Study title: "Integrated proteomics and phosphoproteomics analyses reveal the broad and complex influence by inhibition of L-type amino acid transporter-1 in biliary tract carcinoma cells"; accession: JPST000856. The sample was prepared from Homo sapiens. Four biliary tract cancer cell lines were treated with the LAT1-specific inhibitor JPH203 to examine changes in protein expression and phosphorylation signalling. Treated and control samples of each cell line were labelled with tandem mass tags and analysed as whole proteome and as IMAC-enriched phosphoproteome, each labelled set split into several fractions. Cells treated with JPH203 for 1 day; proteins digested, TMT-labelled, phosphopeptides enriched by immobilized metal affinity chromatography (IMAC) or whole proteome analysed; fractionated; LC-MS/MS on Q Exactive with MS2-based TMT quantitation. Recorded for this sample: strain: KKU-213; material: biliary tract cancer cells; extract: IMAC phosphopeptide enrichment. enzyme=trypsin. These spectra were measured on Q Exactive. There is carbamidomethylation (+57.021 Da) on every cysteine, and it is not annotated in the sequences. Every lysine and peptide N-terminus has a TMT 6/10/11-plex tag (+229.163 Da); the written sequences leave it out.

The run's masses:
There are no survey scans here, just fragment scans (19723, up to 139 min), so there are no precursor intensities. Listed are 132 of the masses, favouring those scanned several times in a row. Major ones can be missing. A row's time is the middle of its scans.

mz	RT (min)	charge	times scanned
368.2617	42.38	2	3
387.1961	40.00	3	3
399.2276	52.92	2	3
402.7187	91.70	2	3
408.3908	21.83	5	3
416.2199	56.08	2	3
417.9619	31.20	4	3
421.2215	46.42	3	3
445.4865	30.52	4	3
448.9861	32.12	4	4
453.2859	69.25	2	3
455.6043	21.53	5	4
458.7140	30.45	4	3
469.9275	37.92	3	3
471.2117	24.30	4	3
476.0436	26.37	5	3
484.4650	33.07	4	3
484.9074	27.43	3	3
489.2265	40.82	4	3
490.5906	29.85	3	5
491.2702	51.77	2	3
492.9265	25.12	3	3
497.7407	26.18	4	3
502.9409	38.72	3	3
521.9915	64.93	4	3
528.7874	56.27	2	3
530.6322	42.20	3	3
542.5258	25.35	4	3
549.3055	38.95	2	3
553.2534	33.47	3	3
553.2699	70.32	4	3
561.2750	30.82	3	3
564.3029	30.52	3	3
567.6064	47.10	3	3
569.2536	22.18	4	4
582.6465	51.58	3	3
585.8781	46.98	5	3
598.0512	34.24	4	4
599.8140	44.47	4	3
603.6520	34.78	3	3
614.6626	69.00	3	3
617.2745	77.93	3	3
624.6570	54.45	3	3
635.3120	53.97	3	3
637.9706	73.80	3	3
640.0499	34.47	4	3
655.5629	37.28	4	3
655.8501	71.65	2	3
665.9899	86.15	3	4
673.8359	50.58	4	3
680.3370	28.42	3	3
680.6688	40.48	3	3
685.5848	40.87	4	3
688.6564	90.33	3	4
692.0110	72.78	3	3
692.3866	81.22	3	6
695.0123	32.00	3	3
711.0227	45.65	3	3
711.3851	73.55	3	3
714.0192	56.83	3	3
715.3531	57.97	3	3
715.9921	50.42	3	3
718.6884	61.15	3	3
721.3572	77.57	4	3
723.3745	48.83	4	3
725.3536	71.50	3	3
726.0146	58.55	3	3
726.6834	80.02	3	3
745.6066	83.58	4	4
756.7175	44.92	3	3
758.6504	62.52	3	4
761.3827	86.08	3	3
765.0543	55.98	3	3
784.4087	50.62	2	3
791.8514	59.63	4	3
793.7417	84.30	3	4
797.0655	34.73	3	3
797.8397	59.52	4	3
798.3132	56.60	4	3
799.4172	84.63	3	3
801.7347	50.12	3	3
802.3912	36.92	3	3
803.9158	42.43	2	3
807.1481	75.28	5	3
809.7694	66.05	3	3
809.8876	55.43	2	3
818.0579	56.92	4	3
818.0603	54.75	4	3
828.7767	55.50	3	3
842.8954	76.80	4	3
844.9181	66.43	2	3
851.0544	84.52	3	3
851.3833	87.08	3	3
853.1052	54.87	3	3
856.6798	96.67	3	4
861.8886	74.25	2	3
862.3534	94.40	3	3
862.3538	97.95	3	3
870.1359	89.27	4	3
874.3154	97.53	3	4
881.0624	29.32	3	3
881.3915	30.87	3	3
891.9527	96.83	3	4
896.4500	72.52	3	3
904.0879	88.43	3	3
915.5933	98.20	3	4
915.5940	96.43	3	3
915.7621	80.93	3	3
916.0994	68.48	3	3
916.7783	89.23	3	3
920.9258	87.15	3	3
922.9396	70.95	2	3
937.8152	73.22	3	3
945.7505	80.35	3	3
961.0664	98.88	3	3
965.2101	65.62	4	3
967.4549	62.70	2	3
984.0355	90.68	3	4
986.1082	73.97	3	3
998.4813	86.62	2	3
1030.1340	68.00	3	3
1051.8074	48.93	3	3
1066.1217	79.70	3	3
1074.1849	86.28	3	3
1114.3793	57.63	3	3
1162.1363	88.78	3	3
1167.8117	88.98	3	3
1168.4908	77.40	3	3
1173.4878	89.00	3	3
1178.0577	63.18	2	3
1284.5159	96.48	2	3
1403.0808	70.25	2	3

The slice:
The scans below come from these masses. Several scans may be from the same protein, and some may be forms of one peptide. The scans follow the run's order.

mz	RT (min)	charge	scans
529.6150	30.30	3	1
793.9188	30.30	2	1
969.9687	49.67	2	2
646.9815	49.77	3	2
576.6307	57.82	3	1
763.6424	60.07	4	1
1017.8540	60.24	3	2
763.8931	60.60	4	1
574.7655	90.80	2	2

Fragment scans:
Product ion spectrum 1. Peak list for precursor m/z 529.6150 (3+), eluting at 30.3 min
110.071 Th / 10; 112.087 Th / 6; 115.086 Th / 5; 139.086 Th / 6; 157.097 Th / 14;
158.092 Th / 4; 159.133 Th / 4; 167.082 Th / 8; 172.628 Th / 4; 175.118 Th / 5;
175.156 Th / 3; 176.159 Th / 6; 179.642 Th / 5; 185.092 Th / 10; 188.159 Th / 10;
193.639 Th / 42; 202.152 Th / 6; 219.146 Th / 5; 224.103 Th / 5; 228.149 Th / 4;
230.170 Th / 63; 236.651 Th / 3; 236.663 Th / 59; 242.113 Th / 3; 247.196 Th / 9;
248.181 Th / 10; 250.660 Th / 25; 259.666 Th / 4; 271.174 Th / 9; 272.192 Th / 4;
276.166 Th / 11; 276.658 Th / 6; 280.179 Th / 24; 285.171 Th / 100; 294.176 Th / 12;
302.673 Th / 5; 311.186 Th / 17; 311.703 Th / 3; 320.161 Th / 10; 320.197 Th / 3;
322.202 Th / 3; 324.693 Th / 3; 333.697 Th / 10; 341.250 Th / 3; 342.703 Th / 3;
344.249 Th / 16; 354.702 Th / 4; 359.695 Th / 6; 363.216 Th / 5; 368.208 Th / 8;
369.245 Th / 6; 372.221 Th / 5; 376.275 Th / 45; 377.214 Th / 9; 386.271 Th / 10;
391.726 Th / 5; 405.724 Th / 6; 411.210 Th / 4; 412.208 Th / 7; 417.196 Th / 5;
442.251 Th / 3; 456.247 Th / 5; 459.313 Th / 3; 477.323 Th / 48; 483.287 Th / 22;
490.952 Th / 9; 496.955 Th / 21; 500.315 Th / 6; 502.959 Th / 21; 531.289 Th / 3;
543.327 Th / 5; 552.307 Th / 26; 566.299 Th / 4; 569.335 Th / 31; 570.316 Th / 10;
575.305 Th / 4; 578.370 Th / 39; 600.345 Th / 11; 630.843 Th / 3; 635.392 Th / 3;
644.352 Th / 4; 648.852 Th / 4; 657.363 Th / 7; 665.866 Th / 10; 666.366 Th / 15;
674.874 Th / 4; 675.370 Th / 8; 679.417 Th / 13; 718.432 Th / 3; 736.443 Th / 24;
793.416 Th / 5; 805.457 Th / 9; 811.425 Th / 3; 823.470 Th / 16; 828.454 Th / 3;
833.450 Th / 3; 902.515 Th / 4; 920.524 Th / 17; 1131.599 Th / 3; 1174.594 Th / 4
Sequences that fit:
1. RNS[Phospho]PSGTTTK | 0.99
From: Protein FAM83B (FAM83B, Q5T0W9)
Ions assigned: 285.171 b3-H3PO4^2; 230.170 cleaved tag; 477.323 y2; 376.275 y1; 193.639 b1^2; 578.370 y3; 569.335 b3-H3PO4; 250.660 b2^2; 736.443 y5; 483.287 b2-NH3; 496.955 p-H3PO4^3; 920.524 y7; 823.470 y6; 157.097 internal PS-CO; 679.417 y4; 333.697 b4-H3PO4^2; 185.092 internal PS; 386.271 b1; 377.214 b5-H3PO4^2; 805.457 y6-H2O; 167.082 internal PS-H2O; 405.724 b6-H3PO4^2; 500.315 b2; 112.087 imm. R-NH3; 417.196 b5-H2O^2; 456.247 b7-H3PO4^2; 224.103 internal PSG-H2O; 902.515 y7-H2O; 242.113 internal PSG; 718.432 y5-H2O; 459.313 y2-H2O

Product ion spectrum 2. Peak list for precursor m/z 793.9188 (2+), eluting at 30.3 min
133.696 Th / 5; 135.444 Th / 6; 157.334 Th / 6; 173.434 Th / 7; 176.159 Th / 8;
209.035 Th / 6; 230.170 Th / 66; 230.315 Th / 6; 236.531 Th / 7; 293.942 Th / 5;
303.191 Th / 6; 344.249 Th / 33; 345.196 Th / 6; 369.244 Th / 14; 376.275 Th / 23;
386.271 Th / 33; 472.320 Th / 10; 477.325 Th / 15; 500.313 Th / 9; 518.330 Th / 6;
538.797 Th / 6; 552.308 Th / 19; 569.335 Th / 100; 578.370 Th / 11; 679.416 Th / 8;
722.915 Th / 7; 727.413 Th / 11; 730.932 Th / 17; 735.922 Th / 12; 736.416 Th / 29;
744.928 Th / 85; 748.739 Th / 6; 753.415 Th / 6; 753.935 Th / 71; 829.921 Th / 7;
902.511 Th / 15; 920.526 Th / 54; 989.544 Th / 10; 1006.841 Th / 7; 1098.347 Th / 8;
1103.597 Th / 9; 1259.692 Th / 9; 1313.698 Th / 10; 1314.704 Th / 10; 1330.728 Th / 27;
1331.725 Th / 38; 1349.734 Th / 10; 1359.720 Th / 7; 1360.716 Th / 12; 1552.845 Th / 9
Same neutral mass as scan 1, at another charge and at about the same time. The peaks in common include that scan's b1, b2, y1, y2, y3, y4 and y7.
Sequences that fit:
1. RNS[Phospho]PSGTTTK | 0.98
From: Protein FAM83B (FAM83B, Q5T0W9)
Ions assigned: 569.335 b3-H3PO4; 744.928 p-H3PO4^2; 230.170 cleaved tag; 920.526 y7; 386.271 b1; 376.275 y1; 477.325 y2; 902.511 y7-H2O; 578.370 y3; 989.544 y8-H3PO4; 472.320 a2; 1103.597 y9-H3PO4; 500.313 b2; 679.416 y4; 753.415 b5-H3PO4

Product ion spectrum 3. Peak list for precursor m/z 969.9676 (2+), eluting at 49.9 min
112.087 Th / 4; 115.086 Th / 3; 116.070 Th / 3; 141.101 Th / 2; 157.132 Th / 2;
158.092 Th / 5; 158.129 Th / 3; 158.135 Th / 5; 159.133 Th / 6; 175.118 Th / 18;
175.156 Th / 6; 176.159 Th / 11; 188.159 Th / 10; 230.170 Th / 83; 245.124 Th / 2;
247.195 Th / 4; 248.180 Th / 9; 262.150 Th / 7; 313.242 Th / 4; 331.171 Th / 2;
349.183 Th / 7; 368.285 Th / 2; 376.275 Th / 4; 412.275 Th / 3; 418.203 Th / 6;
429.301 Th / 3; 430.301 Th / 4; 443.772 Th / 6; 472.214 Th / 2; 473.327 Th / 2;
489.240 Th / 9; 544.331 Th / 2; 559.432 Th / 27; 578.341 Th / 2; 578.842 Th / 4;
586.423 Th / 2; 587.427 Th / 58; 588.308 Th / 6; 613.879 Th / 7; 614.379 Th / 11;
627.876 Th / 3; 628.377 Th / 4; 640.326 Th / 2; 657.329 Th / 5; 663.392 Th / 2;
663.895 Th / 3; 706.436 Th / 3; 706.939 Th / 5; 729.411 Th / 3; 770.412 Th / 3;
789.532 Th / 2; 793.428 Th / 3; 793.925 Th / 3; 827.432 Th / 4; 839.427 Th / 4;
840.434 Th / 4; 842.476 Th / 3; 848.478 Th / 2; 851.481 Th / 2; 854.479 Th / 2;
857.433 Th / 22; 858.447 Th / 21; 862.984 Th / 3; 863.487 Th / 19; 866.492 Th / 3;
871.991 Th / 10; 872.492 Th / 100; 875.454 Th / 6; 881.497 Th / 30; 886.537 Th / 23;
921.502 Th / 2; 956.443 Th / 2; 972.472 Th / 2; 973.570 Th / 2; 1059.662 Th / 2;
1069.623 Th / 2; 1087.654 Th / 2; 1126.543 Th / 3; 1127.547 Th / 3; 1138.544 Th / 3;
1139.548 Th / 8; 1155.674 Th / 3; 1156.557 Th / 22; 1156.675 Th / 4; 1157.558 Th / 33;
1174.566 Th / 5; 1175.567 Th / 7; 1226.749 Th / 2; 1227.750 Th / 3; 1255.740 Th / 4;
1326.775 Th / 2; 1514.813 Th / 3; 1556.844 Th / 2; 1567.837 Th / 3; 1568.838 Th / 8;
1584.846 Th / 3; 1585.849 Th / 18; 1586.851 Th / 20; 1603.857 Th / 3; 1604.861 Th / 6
Sequences that fit:
1. KPSDSLS[Phospho]VAS[Phospho]SSR | 0.80
2. KPSDSLS[Phospho]VASS[Phospho]SR | 0.10
The doubt is over which residue is modified.
From: Protein FAM83B (FAM83B, Q5T0W9)
Ions assigned, assuming the first: 230.170 cleaved tag; 587.427 b1; 559.432 a1; 886.537 b4; 175.118 y1; 489.240 y5-H3PO4; 262.150 y2; 349.183 y3; 418.203 y4-H3PO4; 588.308 y6-H3PO4; 158.092 y1-NH3; 112.087 imm. R-NH3; 1155.674 b7-H3PO4; 663.895 b9-H3PO4^2 M+1; 627.876 b8-H3PO4^2; 578.341 b7-H3PO4^2; 245.124 y2-NH3; 663.392 b9-H3PO4^2; 331.171 y3-H2O; 1069.623 b6-NH3; 973.570 b5

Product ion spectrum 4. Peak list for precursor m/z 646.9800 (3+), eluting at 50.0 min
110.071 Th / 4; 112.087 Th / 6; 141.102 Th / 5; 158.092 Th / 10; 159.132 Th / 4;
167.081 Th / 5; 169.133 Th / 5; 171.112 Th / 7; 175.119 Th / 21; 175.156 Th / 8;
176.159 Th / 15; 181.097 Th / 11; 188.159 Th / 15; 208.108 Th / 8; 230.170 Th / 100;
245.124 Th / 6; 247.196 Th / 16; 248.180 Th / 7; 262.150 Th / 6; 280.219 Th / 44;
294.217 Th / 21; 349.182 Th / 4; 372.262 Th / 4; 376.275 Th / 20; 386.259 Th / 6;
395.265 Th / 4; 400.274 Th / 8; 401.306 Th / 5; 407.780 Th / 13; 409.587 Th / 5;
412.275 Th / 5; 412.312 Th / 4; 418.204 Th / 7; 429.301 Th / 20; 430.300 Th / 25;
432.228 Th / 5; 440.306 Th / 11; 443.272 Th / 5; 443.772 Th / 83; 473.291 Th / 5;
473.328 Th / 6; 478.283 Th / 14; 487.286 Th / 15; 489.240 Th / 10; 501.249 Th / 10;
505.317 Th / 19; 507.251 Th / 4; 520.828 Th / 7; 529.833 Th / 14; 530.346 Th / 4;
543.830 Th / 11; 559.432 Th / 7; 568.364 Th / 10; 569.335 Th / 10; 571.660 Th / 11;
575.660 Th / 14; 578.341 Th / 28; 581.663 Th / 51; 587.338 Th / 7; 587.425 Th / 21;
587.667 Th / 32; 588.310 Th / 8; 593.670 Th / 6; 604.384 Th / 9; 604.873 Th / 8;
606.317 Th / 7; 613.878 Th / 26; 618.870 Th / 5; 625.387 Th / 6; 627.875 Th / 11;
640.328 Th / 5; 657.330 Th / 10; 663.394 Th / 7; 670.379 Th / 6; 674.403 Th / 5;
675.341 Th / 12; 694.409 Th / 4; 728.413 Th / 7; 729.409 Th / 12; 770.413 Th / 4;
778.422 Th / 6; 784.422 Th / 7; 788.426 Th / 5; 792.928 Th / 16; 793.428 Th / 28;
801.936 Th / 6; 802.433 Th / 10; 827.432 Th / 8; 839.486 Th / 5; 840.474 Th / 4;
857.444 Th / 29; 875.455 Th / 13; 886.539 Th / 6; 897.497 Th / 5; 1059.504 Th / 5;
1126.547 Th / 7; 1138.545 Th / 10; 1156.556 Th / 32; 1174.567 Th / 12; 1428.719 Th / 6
Sequences that fit:
1. KPSDS[Phospho]LSVAS[Phospho]SSR | 0.85
2. KPSDS[Phospho]LSVASS[Phospho]SR | 0.05
The doubt is over which residue is modified.
From: Protein FAM83B (FAM83B, Q5T0W9)
Ions assigned, assuming the first: 230.170 cleaved tag; 443.772 b4^2; 578.341 b7-H3PO4^2; 294.217 b1^2; 175.119 y1; 587.425 b1; 478.283 b5-H3PO4^2; 675.341 y7-H3PO4; 627.875 b8-H3PO4^2; 489.240 y5-H3PO4; 158.092 y1-NH3; 588.310 y6-H3PO4; 559.432 a1; 663.394 b9-H3PO4^2; 418.204 y4-H3PO4; 112.087 imm. R-NH3; 262.150 y2; 245.124 y2-NH3; 386.259 b3^2; 886.539 b4; 788.426 y8-H3PO4; 349.182 y3

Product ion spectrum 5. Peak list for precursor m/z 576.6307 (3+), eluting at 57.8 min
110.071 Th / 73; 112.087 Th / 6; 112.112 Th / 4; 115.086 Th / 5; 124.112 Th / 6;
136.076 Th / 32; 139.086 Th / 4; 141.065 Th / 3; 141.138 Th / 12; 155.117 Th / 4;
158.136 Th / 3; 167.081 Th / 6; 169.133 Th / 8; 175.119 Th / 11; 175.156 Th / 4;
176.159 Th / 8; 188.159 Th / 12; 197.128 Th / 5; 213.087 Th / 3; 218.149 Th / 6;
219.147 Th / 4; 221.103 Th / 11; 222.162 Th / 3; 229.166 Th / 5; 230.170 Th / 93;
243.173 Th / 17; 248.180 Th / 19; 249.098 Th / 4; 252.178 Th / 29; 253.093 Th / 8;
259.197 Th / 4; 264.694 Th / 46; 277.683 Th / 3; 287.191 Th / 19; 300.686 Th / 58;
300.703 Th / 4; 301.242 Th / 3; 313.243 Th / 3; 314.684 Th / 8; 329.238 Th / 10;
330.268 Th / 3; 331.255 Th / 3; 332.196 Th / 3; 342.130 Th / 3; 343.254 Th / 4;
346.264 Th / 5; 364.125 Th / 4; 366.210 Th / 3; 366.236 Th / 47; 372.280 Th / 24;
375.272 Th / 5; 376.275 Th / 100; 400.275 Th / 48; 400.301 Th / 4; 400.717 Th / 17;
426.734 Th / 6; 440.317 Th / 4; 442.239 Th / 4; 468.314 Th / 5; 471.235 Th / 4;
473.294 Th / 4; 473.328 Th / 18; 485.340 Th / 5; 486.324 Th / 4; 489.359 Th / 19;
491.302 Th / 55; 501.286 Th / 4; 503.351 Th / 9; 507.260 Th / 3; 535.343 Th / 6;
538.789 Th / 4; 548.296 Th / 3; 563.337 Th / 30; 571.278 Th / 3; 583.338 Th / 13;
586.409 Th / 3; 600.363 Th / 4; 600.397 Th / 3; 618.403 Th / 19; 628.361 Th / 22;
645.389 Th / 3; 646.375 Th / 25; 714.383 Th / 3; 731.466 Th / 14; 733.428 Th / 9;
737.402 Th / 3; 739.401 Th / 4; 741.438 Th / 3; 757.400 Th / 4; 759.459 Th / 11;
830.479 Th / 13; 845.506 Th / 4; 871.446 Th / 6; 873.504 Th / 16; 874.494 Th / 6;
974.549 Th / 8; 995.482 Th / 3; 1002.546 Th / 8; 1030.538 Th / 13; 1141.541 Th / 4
Sequences that fit:
1. GIYT[Phospho]LNEHDK | 0.99
From: Protein FAM83B (FAM83B, Q5T0W9)
Ions assigned: 376.275 y1; 230.170 cleaved tag; 110.071 imm. H; 491.302 y2; 400.275 b2; 136.076 imm. Y; 563.337 b3; 646.375 b4-H3PO4; 372.280 a2; 628.361 y3; 287.191 b1; 873.504 b6-H3PO4; 759.459 b5-H3PO4; 314.684 y3^2; 1002.546 b7-H3PO4; 535.343 a3; 871.446 y5; 473.294 y2-H2O; 259.197 a1; 757.400 y4

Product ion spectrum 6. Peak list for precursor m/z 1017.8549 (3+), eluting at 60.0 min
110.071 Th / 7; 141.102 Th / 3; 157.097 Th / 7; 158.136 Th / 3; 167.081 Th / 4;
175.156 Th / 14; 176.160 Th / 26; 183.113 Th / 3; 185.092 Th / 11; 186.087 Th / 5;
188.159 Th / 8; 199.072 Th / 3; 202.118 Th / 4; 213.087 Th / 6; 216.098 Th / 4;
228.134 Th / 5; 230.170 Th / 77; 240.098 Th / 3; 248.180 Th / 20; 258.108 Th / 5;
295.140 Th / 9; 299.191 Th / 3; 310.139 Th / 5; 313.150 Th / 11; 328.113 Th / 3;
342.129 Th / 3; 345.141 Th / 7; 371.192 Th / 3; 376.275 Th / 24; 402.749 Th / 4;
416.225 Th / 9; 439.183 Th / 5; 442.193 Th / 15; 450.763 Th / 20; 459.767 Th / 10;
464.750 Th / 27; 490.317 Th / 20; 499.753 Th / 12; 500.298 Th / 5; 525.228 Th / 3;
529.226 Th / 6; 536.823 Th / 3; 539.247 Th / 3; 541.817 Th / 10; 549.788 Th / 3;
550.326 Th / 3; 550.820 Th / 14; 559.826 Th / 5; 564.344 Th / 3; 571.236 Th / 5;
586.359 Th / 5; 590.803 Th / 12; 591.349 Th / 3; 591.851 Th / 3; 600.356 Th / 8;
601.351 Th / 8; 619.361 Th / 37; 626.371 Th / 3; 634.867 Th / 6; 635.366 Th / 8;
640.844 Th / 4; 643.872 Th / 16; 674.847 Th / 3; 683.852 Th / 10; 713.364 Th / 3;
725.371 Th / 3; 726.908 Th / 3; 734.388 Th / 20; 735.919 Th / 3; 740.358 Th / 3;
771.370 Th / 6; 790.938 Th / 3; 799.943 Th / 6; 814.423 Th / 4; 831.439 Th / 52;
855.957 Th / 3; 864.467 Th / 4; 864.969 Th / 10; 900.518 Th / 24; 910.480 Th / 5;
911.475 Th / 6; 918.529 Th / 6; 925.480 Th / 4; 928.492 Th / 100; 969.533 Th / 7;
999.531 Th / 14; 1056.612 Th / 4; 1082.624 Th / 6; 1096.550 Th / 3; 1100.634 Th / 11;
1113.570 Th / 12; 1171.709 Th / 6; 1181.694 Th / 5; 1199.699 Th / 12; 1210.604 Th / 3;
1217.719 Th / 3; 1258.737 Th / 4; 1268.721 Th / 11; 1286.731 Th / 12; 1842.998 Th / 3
Sequences that fit:
1. S[Phospho]KEDVTVSPSQEINAPPDENK | 0.98
From: Protein FAM83B (FAM83B, Q5T0W9)
Ions assigned: 928.492 y6; 230.170 cleaved tag; 831.439 y5; 619.361 y3; 464.750 y6^2; 376.275 y1; 900.518 b4-H3PO4; 450.763 b4-H3PO4^2; 490.317 y2; 734.388 y4; 643.872 b8-H3PO4^2; 442.193 internal PSQE; 999.531 y7; 550.820 b6-H3PO4^2; 1286.731 b8-H3PO4; 1113.570 y8; 499.753 b4^2; 590.803 b6-H2O^2; 1199.699 b7-H3PO4; 185.092 internal SP; 313.150 internal PSQ; 1100.634 b6-H3PO4; 683.852 b8-H2O^2; 295.140 internal PSQ-H2O; 416.225 y5^2; 600.356 b7-H3PO4^2; 601.351 y3-H2O; 157.097 internal SP-CO; 345.141 internal SQE; 799.943 b11-H3PO4^2; 213.087 internal PD; 258.108 internal QE; 500.298 b5-H3PO4^2; 228.134 internal IN; 310.139 internal PPD; 439.183 internal PPDE; 186.087 internal NA; 910.480 y6-H2O; 167.081 internal SP-H2O; 216.098 internal SQ; 864.467 b12-H3PO4^2; 240.098 internal QE-H2O; 342.129 internal PDE; 735.919 b10-H3PO4^2; 1096.550 y8-NH3; 371.192 internal QEI

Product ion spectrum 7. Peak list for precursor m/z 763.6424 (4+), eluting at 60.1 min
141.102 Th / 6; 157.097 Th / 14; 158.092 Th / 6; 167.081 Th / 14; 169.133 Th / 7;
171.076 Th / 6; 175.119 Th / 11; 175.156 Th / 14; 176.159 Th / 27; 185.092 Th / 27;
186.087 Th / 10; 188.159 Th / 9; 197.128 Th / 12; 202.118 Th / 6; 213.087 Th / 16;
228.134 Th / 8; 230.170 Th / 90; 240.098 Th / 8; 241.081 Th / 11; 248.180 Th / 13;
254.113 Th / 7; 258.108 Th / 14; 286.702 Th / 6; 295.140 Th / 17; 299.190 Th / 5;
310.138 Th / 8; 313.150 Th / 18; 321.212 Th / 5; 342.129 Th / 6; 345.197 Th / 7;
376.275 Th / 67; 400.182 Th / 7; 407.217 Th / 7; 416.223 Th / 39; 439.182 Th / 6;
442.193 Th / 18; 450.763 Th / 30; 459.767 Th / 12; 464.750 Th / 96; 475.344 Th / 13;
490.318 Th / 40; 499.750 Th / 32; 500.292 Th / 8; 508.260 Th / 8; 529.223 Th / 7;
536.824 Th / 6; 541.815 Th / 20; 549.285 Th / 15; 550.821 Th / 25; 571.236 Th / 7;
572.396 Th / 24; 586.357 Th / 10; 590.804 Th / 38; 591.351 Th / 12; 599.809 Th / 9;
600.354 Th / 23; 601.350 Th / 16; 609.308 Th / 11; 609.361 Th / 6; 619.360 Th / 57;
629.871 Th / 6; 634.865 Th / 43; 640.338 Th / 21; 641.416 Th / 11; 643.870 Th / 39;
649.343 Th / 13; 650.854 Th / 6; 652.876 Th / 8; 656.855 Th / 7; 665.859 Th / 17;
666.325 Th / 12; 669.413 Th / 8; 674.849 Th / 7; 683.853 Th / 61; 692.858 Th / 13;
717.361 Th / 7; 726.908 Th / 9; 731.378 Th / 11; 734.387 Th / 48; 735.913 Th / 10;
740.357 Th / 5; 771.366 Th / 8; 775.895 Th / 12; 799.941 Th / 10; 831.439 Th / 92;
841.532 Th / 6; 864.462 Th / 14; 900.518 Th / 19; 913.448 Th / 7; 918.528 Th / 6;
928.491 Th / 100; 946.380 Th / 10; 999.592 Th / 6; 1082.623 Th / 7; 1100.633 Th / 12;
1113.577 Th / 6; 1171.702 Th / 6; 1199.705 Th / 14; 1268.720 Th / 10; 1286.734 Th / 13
The same neutral mass as scan 6, in a different charge state and at about the same time. Recurring here: scan 6's y2, y3, y4, y5, y5^2, y6, y6^2 and y8.
Sequences that fit:
1. S[Phospho]KEDVTVSPSQEINAPPDENK | 0.99
From: Protein FAM83B (FAM83B, Q5T0W9)
Ions assigned: 928.491 y6; 464.750 y6^2; 831.439 y5; 230.170 cleaved tag; 376.275 y1; 683.853 b8-H2O^2; 619.360 y3; 734.387 y4; 490.318 y2; 416.223 y5^2; 643.870 b8-H3PO4^2; 590.804 b6-H2O^2; 499.750 b4^2; 450.763 b4-H3PO4^2; 185.092 internal SP; 550.821 b6-H3PO4^2; 600.354 b7-H3PO4^2; 640.338 b7-H2O^2; 900.518 b4-H3PO4; 442.193 internal PSQE; 313.150 internal PSQ; 295.140 internal PSQ-H2O; 601.350 y3-H2O; 213.087 internal PD; 549.285 b5^2; 167.081 internal SP-H2O; 258.108 internal QE; 1199.705 b7-H3PO4; 157.097 internal SP-CO; 864.462 b12-H3PO4^2; 1286.734 b8-H3PO4; 692.858 b8^2; 649.343 b7^2; 1100.633 b6-H3PO4; 775.895 b10-H2O^2; 735.913 b10-H3PO4^2; 186.087 internal NA; 799.941 b11-H3PO4^2; 599.809 b6^2; 310.138 internal PPD; 500.292 b5-H3PO4^2; 228.134 internal IN; 240.098 internal QE-H2O; 407.217 y5-H2O^2; 913.448 b12^2; 400.182 internal SPSQ; 717.361 y4-NH3; 1113.577 y8; 342.129 internal PDE; 439.182 internal PPDE; 158.092 internal NA-CO; 999.592 b5-H3PO4

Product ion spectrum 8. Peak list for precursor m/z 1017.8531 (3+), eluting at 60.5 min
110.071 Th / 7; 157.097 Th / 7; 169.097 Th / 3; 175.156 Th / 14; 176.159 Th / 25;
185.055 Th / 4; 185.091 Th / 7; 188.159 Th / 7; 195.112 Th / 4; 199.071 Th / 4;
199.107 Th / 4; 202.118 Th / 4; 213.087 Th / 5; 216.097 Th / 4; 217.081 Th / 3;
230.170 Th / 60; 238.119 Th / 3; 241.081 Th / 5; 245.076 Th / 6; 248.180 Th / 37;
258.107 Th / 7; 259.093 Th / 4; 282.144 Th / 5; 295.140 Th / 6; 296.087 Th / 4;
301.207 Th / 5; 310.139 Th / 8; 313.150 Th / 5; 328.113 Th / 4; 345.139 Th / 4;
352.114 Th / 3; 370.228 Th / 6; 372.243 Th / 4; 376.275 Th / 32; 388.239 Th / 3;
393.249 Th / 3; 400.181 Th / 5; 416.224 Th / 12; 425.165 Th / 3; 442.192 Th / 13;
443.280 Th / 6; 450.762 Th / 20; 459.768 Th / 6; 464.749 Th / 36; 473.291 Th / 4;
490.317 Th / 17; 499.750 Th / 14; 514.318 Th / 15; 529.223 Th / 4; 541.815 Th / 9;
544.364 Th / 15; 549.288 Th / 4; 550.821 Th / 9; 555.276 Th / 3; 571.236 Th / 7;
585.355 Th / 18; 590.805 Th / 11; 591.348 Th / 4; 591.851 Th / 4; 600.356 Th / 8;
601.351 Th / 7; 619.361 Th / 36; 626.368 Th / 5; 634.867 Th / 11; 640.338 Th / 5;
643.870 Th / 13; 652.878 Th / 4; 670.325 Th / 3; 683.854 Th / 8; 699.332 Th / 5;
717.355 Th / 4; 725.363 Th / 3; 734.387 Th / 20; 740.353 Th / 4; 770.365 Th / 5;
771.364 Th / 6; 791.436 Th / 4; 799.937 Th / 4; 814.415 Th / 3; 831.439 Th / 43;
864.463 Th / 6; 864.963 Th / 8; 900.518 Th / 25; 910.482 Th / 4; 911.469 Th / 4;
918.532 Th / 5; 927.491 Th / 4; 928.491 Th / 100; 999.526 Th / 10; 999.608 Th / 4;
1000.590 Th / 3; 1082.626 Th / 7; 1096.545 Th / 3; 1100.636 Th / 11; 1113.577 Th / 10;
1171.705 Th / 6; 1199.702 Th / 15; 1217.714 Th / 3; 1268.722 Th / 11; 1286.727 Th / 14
Same neutral mass as scan 7, at another charge and at about the same time. Recurring here: scan 7's y2, y3, y4, y5, y5^2, y6, y6^2 and y8.
Sequences that fit:
1. S[Phospho]KEDVTVSPSQEINAPPDENK | 0.98
From: Protein FAM83B (FAM83B, Q5T0W9)
Ions assigned: 928.491 y6; 230.170 cleaved tag; 831.439 y5; 464.749 y6^2; 619.361 y3; 376.275 y1; 900.518 b4-H3PO4; 734.387 y4; 450.762 b4-H3PO4^2; 490.317 y2; 1199.702 b7-H3PO4; 499.750 b4^2; 1286.727 b8-H3PO4; 643.870 b8-H3PO4^2; 442.192 internal PSQE; 416.224 y5^2; 590.805 b6-H2O^2; 1100.636 b6-H3PO4; 1113.577 y8; 999.526 y7; 550.821 b6-H3PO4^2; 310.139 internal PPD; 864.963 b12-H3PO4^2 M+1; 600.356 b7-H3PO4^2; 683.854 b8-H2O^2; 185.091 internal SP; 601.351 y3-H2O; 157.097 internal SP-CO; 258.107 internal QE; 295.140 internal PSQ-H2O; 245.076 internal ED; 864.463 b12-H3PO4^2; 400.181 internal SPSQ; 213.087 internal PD; 640.338 b7-H2O^2; 313.150 internal PSQ; 911.469 y6-NH3; 345.139 internal SQE; 799.937 b11-H3PO4^2; 910.482 y6-H2O; 473.291 y2-NH3; 195.112 internal PP; 549.288 b5^2; 717.355 y4-NH3; 216.097 internal SQ; 1096.545 y8-NH3; 169.097 internal AP; 555.276 internal PSQEI; 393.249 b3-H3PO4^2; 217.081 internal ED-CO; 814.415 y5-NH3

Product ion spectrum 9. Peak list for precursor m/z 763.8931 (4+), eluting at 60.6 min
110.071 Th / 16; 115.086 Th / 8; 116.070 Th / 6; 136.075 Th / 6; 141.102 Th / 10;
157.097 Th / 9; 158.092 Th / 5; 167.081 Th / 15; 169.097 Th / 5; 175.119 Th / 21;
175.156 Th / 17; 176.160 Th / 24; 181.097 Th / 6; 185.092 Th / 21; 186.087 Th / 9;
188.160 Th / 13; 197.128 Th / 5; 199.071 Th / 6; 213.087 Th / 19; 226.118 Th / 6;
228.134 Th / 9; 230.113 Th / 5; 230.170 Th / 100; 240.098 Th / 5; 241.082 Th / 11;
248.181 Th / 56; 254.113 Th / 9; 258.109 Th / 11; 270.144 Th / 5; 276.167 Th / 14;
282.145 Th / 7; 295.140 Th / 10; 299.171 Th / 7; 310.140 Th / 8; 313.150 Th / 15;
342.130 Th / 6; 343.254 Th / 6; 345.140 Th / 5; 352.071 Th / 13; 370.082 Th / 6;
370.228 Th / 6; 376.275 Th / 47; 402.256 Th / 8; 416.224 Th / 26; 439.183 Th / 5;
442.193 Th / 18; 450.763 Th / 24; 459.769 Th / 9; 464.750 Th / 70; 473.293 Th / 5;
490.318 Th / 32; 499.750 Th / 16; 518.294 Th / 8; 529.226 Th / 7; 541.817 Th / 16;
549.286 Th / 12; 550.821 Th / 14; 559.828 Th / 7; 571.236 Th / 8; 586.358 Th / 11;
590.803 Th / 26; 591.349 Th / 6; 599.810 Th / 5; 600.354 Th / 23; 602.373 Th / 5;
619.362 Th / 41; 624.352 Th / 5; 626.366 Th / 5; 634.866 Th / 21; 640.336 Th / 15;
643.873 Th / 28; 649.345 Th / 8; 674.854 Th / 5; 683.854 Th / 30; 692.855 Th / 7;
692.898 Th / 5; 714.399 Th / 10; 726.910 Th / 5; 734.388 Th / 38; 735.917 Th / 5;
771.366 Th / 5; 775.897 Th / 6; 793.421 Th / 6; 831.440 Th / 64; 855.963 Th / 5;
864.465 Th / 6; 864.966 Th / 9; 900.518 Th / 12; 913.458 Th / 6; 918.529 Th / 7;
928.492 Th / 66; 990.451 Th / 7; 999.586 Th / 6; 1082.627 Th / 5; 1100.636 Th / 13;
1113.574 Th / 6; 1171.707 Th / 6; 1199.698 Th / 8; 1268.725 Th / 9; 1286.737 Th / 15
Sequences that fit:
1. S[Phospho]KEDVTVSPSQEINAPPDENK at M+1 | 0.95
From: Protein FAM83B (FAM83B, Q5T0W9)
Ions assigned: 230.170 cleaved tag; 464.750 y6^2; 928.492 y6; 831.440 y5; 376.275 y1; 619.362 y3; 734.388 y4; 490.318 y2; 683.854 b8-H2O^2; 643.873 b8-H3PO4^2; 590.803 b6-H2O^2; 416.224 y5^2; 450.763 b4-H3PO4^2; 600.354 b7-H3PO4^2; 185.092 internal SP; 213.087 internal PD; 442.193 internal PSQE; 499.750 b4^2; 640.336 b7-H2O^2; 167.081 internal SP-H2O; 1286.737 b8-H3PO4; 313.150 internal PSQ; 550.821 b6-H3PO4^2; 1100.636 b6-H3PO4; 900.518 b4-H3PO4; 549.286 b5^2; 258.109 internal QE; 141.102 internal AP-CO; 295.140 internal PSQ-H2O; 864.966 b12-H3PO4^2 M+1; 228.134 internal IN; 186.087 internal NA; 157.097 internal SP-CO; 1199.698 b7-H3PO4; 310.140 internal PPD; 649.345 b7^2; 692.855 b8^2; 299.171 internal INA; 999.586 b5-H3PO4; 1113.574 y8; 864.465 b12-H3PO4^2; 913.458 b12^2; 775.897 b10-H2O^2; 342.130 internal PDE; 439.183 internal PPDE; 473.293 y2-NH3; 158.092 internal NA-CO; 169.097 internal AP; 240.098 internal QE-H2O; 345.140 internal SQE; 599.810 b6^2; 230.113 internal QE-CO; 735.917 b10-H3PO4^2

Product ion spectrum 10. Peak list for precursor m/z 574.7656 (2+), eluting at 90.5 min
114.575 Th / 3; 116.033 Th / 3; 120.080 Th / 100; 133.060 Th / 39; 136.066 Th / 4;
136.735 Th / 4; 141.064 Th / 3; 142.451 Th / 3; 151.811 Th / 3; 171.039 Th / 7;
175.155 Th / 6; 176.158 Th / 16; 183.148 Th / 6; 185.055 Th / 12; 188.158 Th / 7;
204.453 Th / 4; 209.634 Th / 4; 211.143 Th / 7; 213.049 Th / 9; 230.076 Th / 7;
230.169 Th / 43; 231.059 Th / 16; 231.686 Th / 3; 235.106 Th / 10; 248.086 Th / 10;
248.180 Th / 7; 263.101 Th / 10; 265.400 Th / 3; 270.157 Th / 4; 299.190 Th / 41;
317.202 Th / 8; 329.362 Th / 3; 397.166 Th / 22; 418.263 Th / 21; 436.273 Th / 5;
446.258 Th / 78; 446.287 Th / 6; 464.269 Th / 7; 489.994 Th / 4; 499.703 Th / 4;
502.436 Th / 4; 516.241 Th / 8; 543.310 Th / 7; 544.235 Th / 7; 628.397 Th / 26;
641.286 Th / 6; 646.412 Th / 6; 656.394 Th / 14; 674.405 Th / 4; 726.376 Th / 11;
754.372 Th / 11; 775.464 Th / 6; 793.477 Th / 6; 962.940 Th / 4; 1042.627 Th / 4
Sequences that fit:
1. S[Phospho]FPLFDN | 0.99
From: Protein FAM83B (FAM83B, Q5T0W9)
Ions assigned: 120.080 imm. F; 446.258 b2-H3PO4; 230.169 cleaved tag; 133.060 y1; 397.166 b1; 231.059 y2-NH3; 656.394 b4-H3PO4; 726.376 a4; 754.372 b4; 263.101 internal FD; 248.086 y2; 235.106 internal FD-CO; 516.241 a2; 543.310 b3-H3PO4; 211.143 internal PL; 230.076 y2-H2O; 544.235 b2; 183.148 internal PL-CO; 641.286 b3; 116.033 y1-NH3

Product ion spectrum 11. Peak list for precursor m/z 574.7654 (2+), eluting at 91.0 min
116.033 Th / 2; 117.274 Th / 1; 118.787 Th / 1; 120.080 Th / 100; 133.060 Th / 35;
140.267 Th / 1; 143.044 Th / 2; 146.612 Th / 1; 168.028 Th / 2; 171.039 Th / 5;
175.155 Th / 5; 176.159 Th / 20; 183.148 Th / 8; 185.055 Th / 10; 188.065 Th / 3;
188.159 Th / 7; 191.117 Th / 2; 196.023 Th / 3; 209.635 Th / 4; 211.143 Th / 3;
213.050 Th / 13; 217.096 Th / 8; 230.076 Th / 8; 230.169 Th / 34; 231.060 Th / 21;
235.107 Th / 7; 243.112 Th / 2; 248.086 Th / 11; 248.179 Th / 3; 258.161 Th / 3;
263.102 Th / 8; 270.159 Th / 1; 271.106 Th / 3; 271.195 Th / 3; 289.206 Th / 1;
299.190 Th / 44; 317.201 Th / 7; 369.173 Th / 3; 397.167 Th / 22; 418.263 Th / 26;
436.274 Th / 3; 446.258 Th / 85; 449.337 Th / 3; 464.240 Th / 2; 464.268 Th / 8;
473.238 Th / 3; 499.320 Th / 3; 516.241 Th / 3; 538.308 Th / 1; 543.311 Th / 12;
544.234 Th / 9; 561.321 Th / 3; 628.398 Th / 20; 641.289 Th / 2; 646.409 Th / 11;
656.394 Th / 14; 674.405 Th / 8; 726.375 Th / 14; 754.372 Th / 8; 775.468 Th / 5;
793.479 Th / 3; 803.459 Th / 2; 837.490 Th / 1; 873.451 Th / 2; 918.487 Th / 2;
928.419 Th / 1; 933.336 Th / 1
The same precursor as scan 10. Shared peaks include scan 10's b1, b2, b3, b4, y1 and y2.
Sequences that fit:
1. S[Phospho]FPLFDN | 0.99
From: Protein FAM83B (FAM83B, Q5T0W9)
Ions assigned: 120.080 imm. F; 446.258 b2-H3PO4; 133.060 y1; 230.169 cleaved tag; 397.167 b1; 231.060 y2-NH3; 726.375 a4; 656.394 b4-H3PO4; 543.311 b3-H3PO4; 248.086 y2; 544.234 b2; 183.148 internal PL-CO; 263.102 internal FD; 754.372 b4; 230.076 y2-H2O; 235.107 internal FD-CO; 211.143 internal PL; 516.241 a2; 473.238 internal PLFD; 369.173 a1; 116.033 y1-NH3; 641.289 b3; 918.487 b6-H3PO4; 803.459 b5-H3PO4

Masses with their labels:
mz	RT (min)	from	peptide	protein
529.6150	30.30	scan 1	RNS[Phospho]PSGTTTK	FAM83B
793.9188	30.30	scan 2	RNS[Phospho]PSGTTTK	FAM83B
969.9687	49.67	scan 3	KPSDSLS[Phospho]VAS[Phospho]SSR (site uncertain)	FAM83B
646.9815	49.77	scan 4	KPSDS[Phospho]LSVAS[Phospho]SSR (site uncertain)	FAM83B
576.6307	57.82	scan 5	GIYT[Phospho]LNEHDK	FAM83B
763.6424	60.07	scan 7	S[Phospho]KEDVTVSPSQEINAPPDENK	FAM83B
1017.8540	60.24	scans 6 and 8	S[Phospho]KEDVTVSPSQEINAPPDENK	FAM83B
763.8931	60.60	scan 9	S[Phospho]KEDVTVSPSQEINAPPDENK at M+1	FAM83B
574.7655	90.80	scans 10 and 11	S[Phospho]FPLFDN	FAM83B

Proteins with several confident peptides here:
- Scans 1, 2, 3, 4, 5, 6, 7, 8, 9, 10 and 11: 5 peptides of Protein FAM83B (FAM83B, Q5T0W9). These scans cover residues 341-350, 418-430, 664-670, 727-736 and 845-865 of its 1011 residues.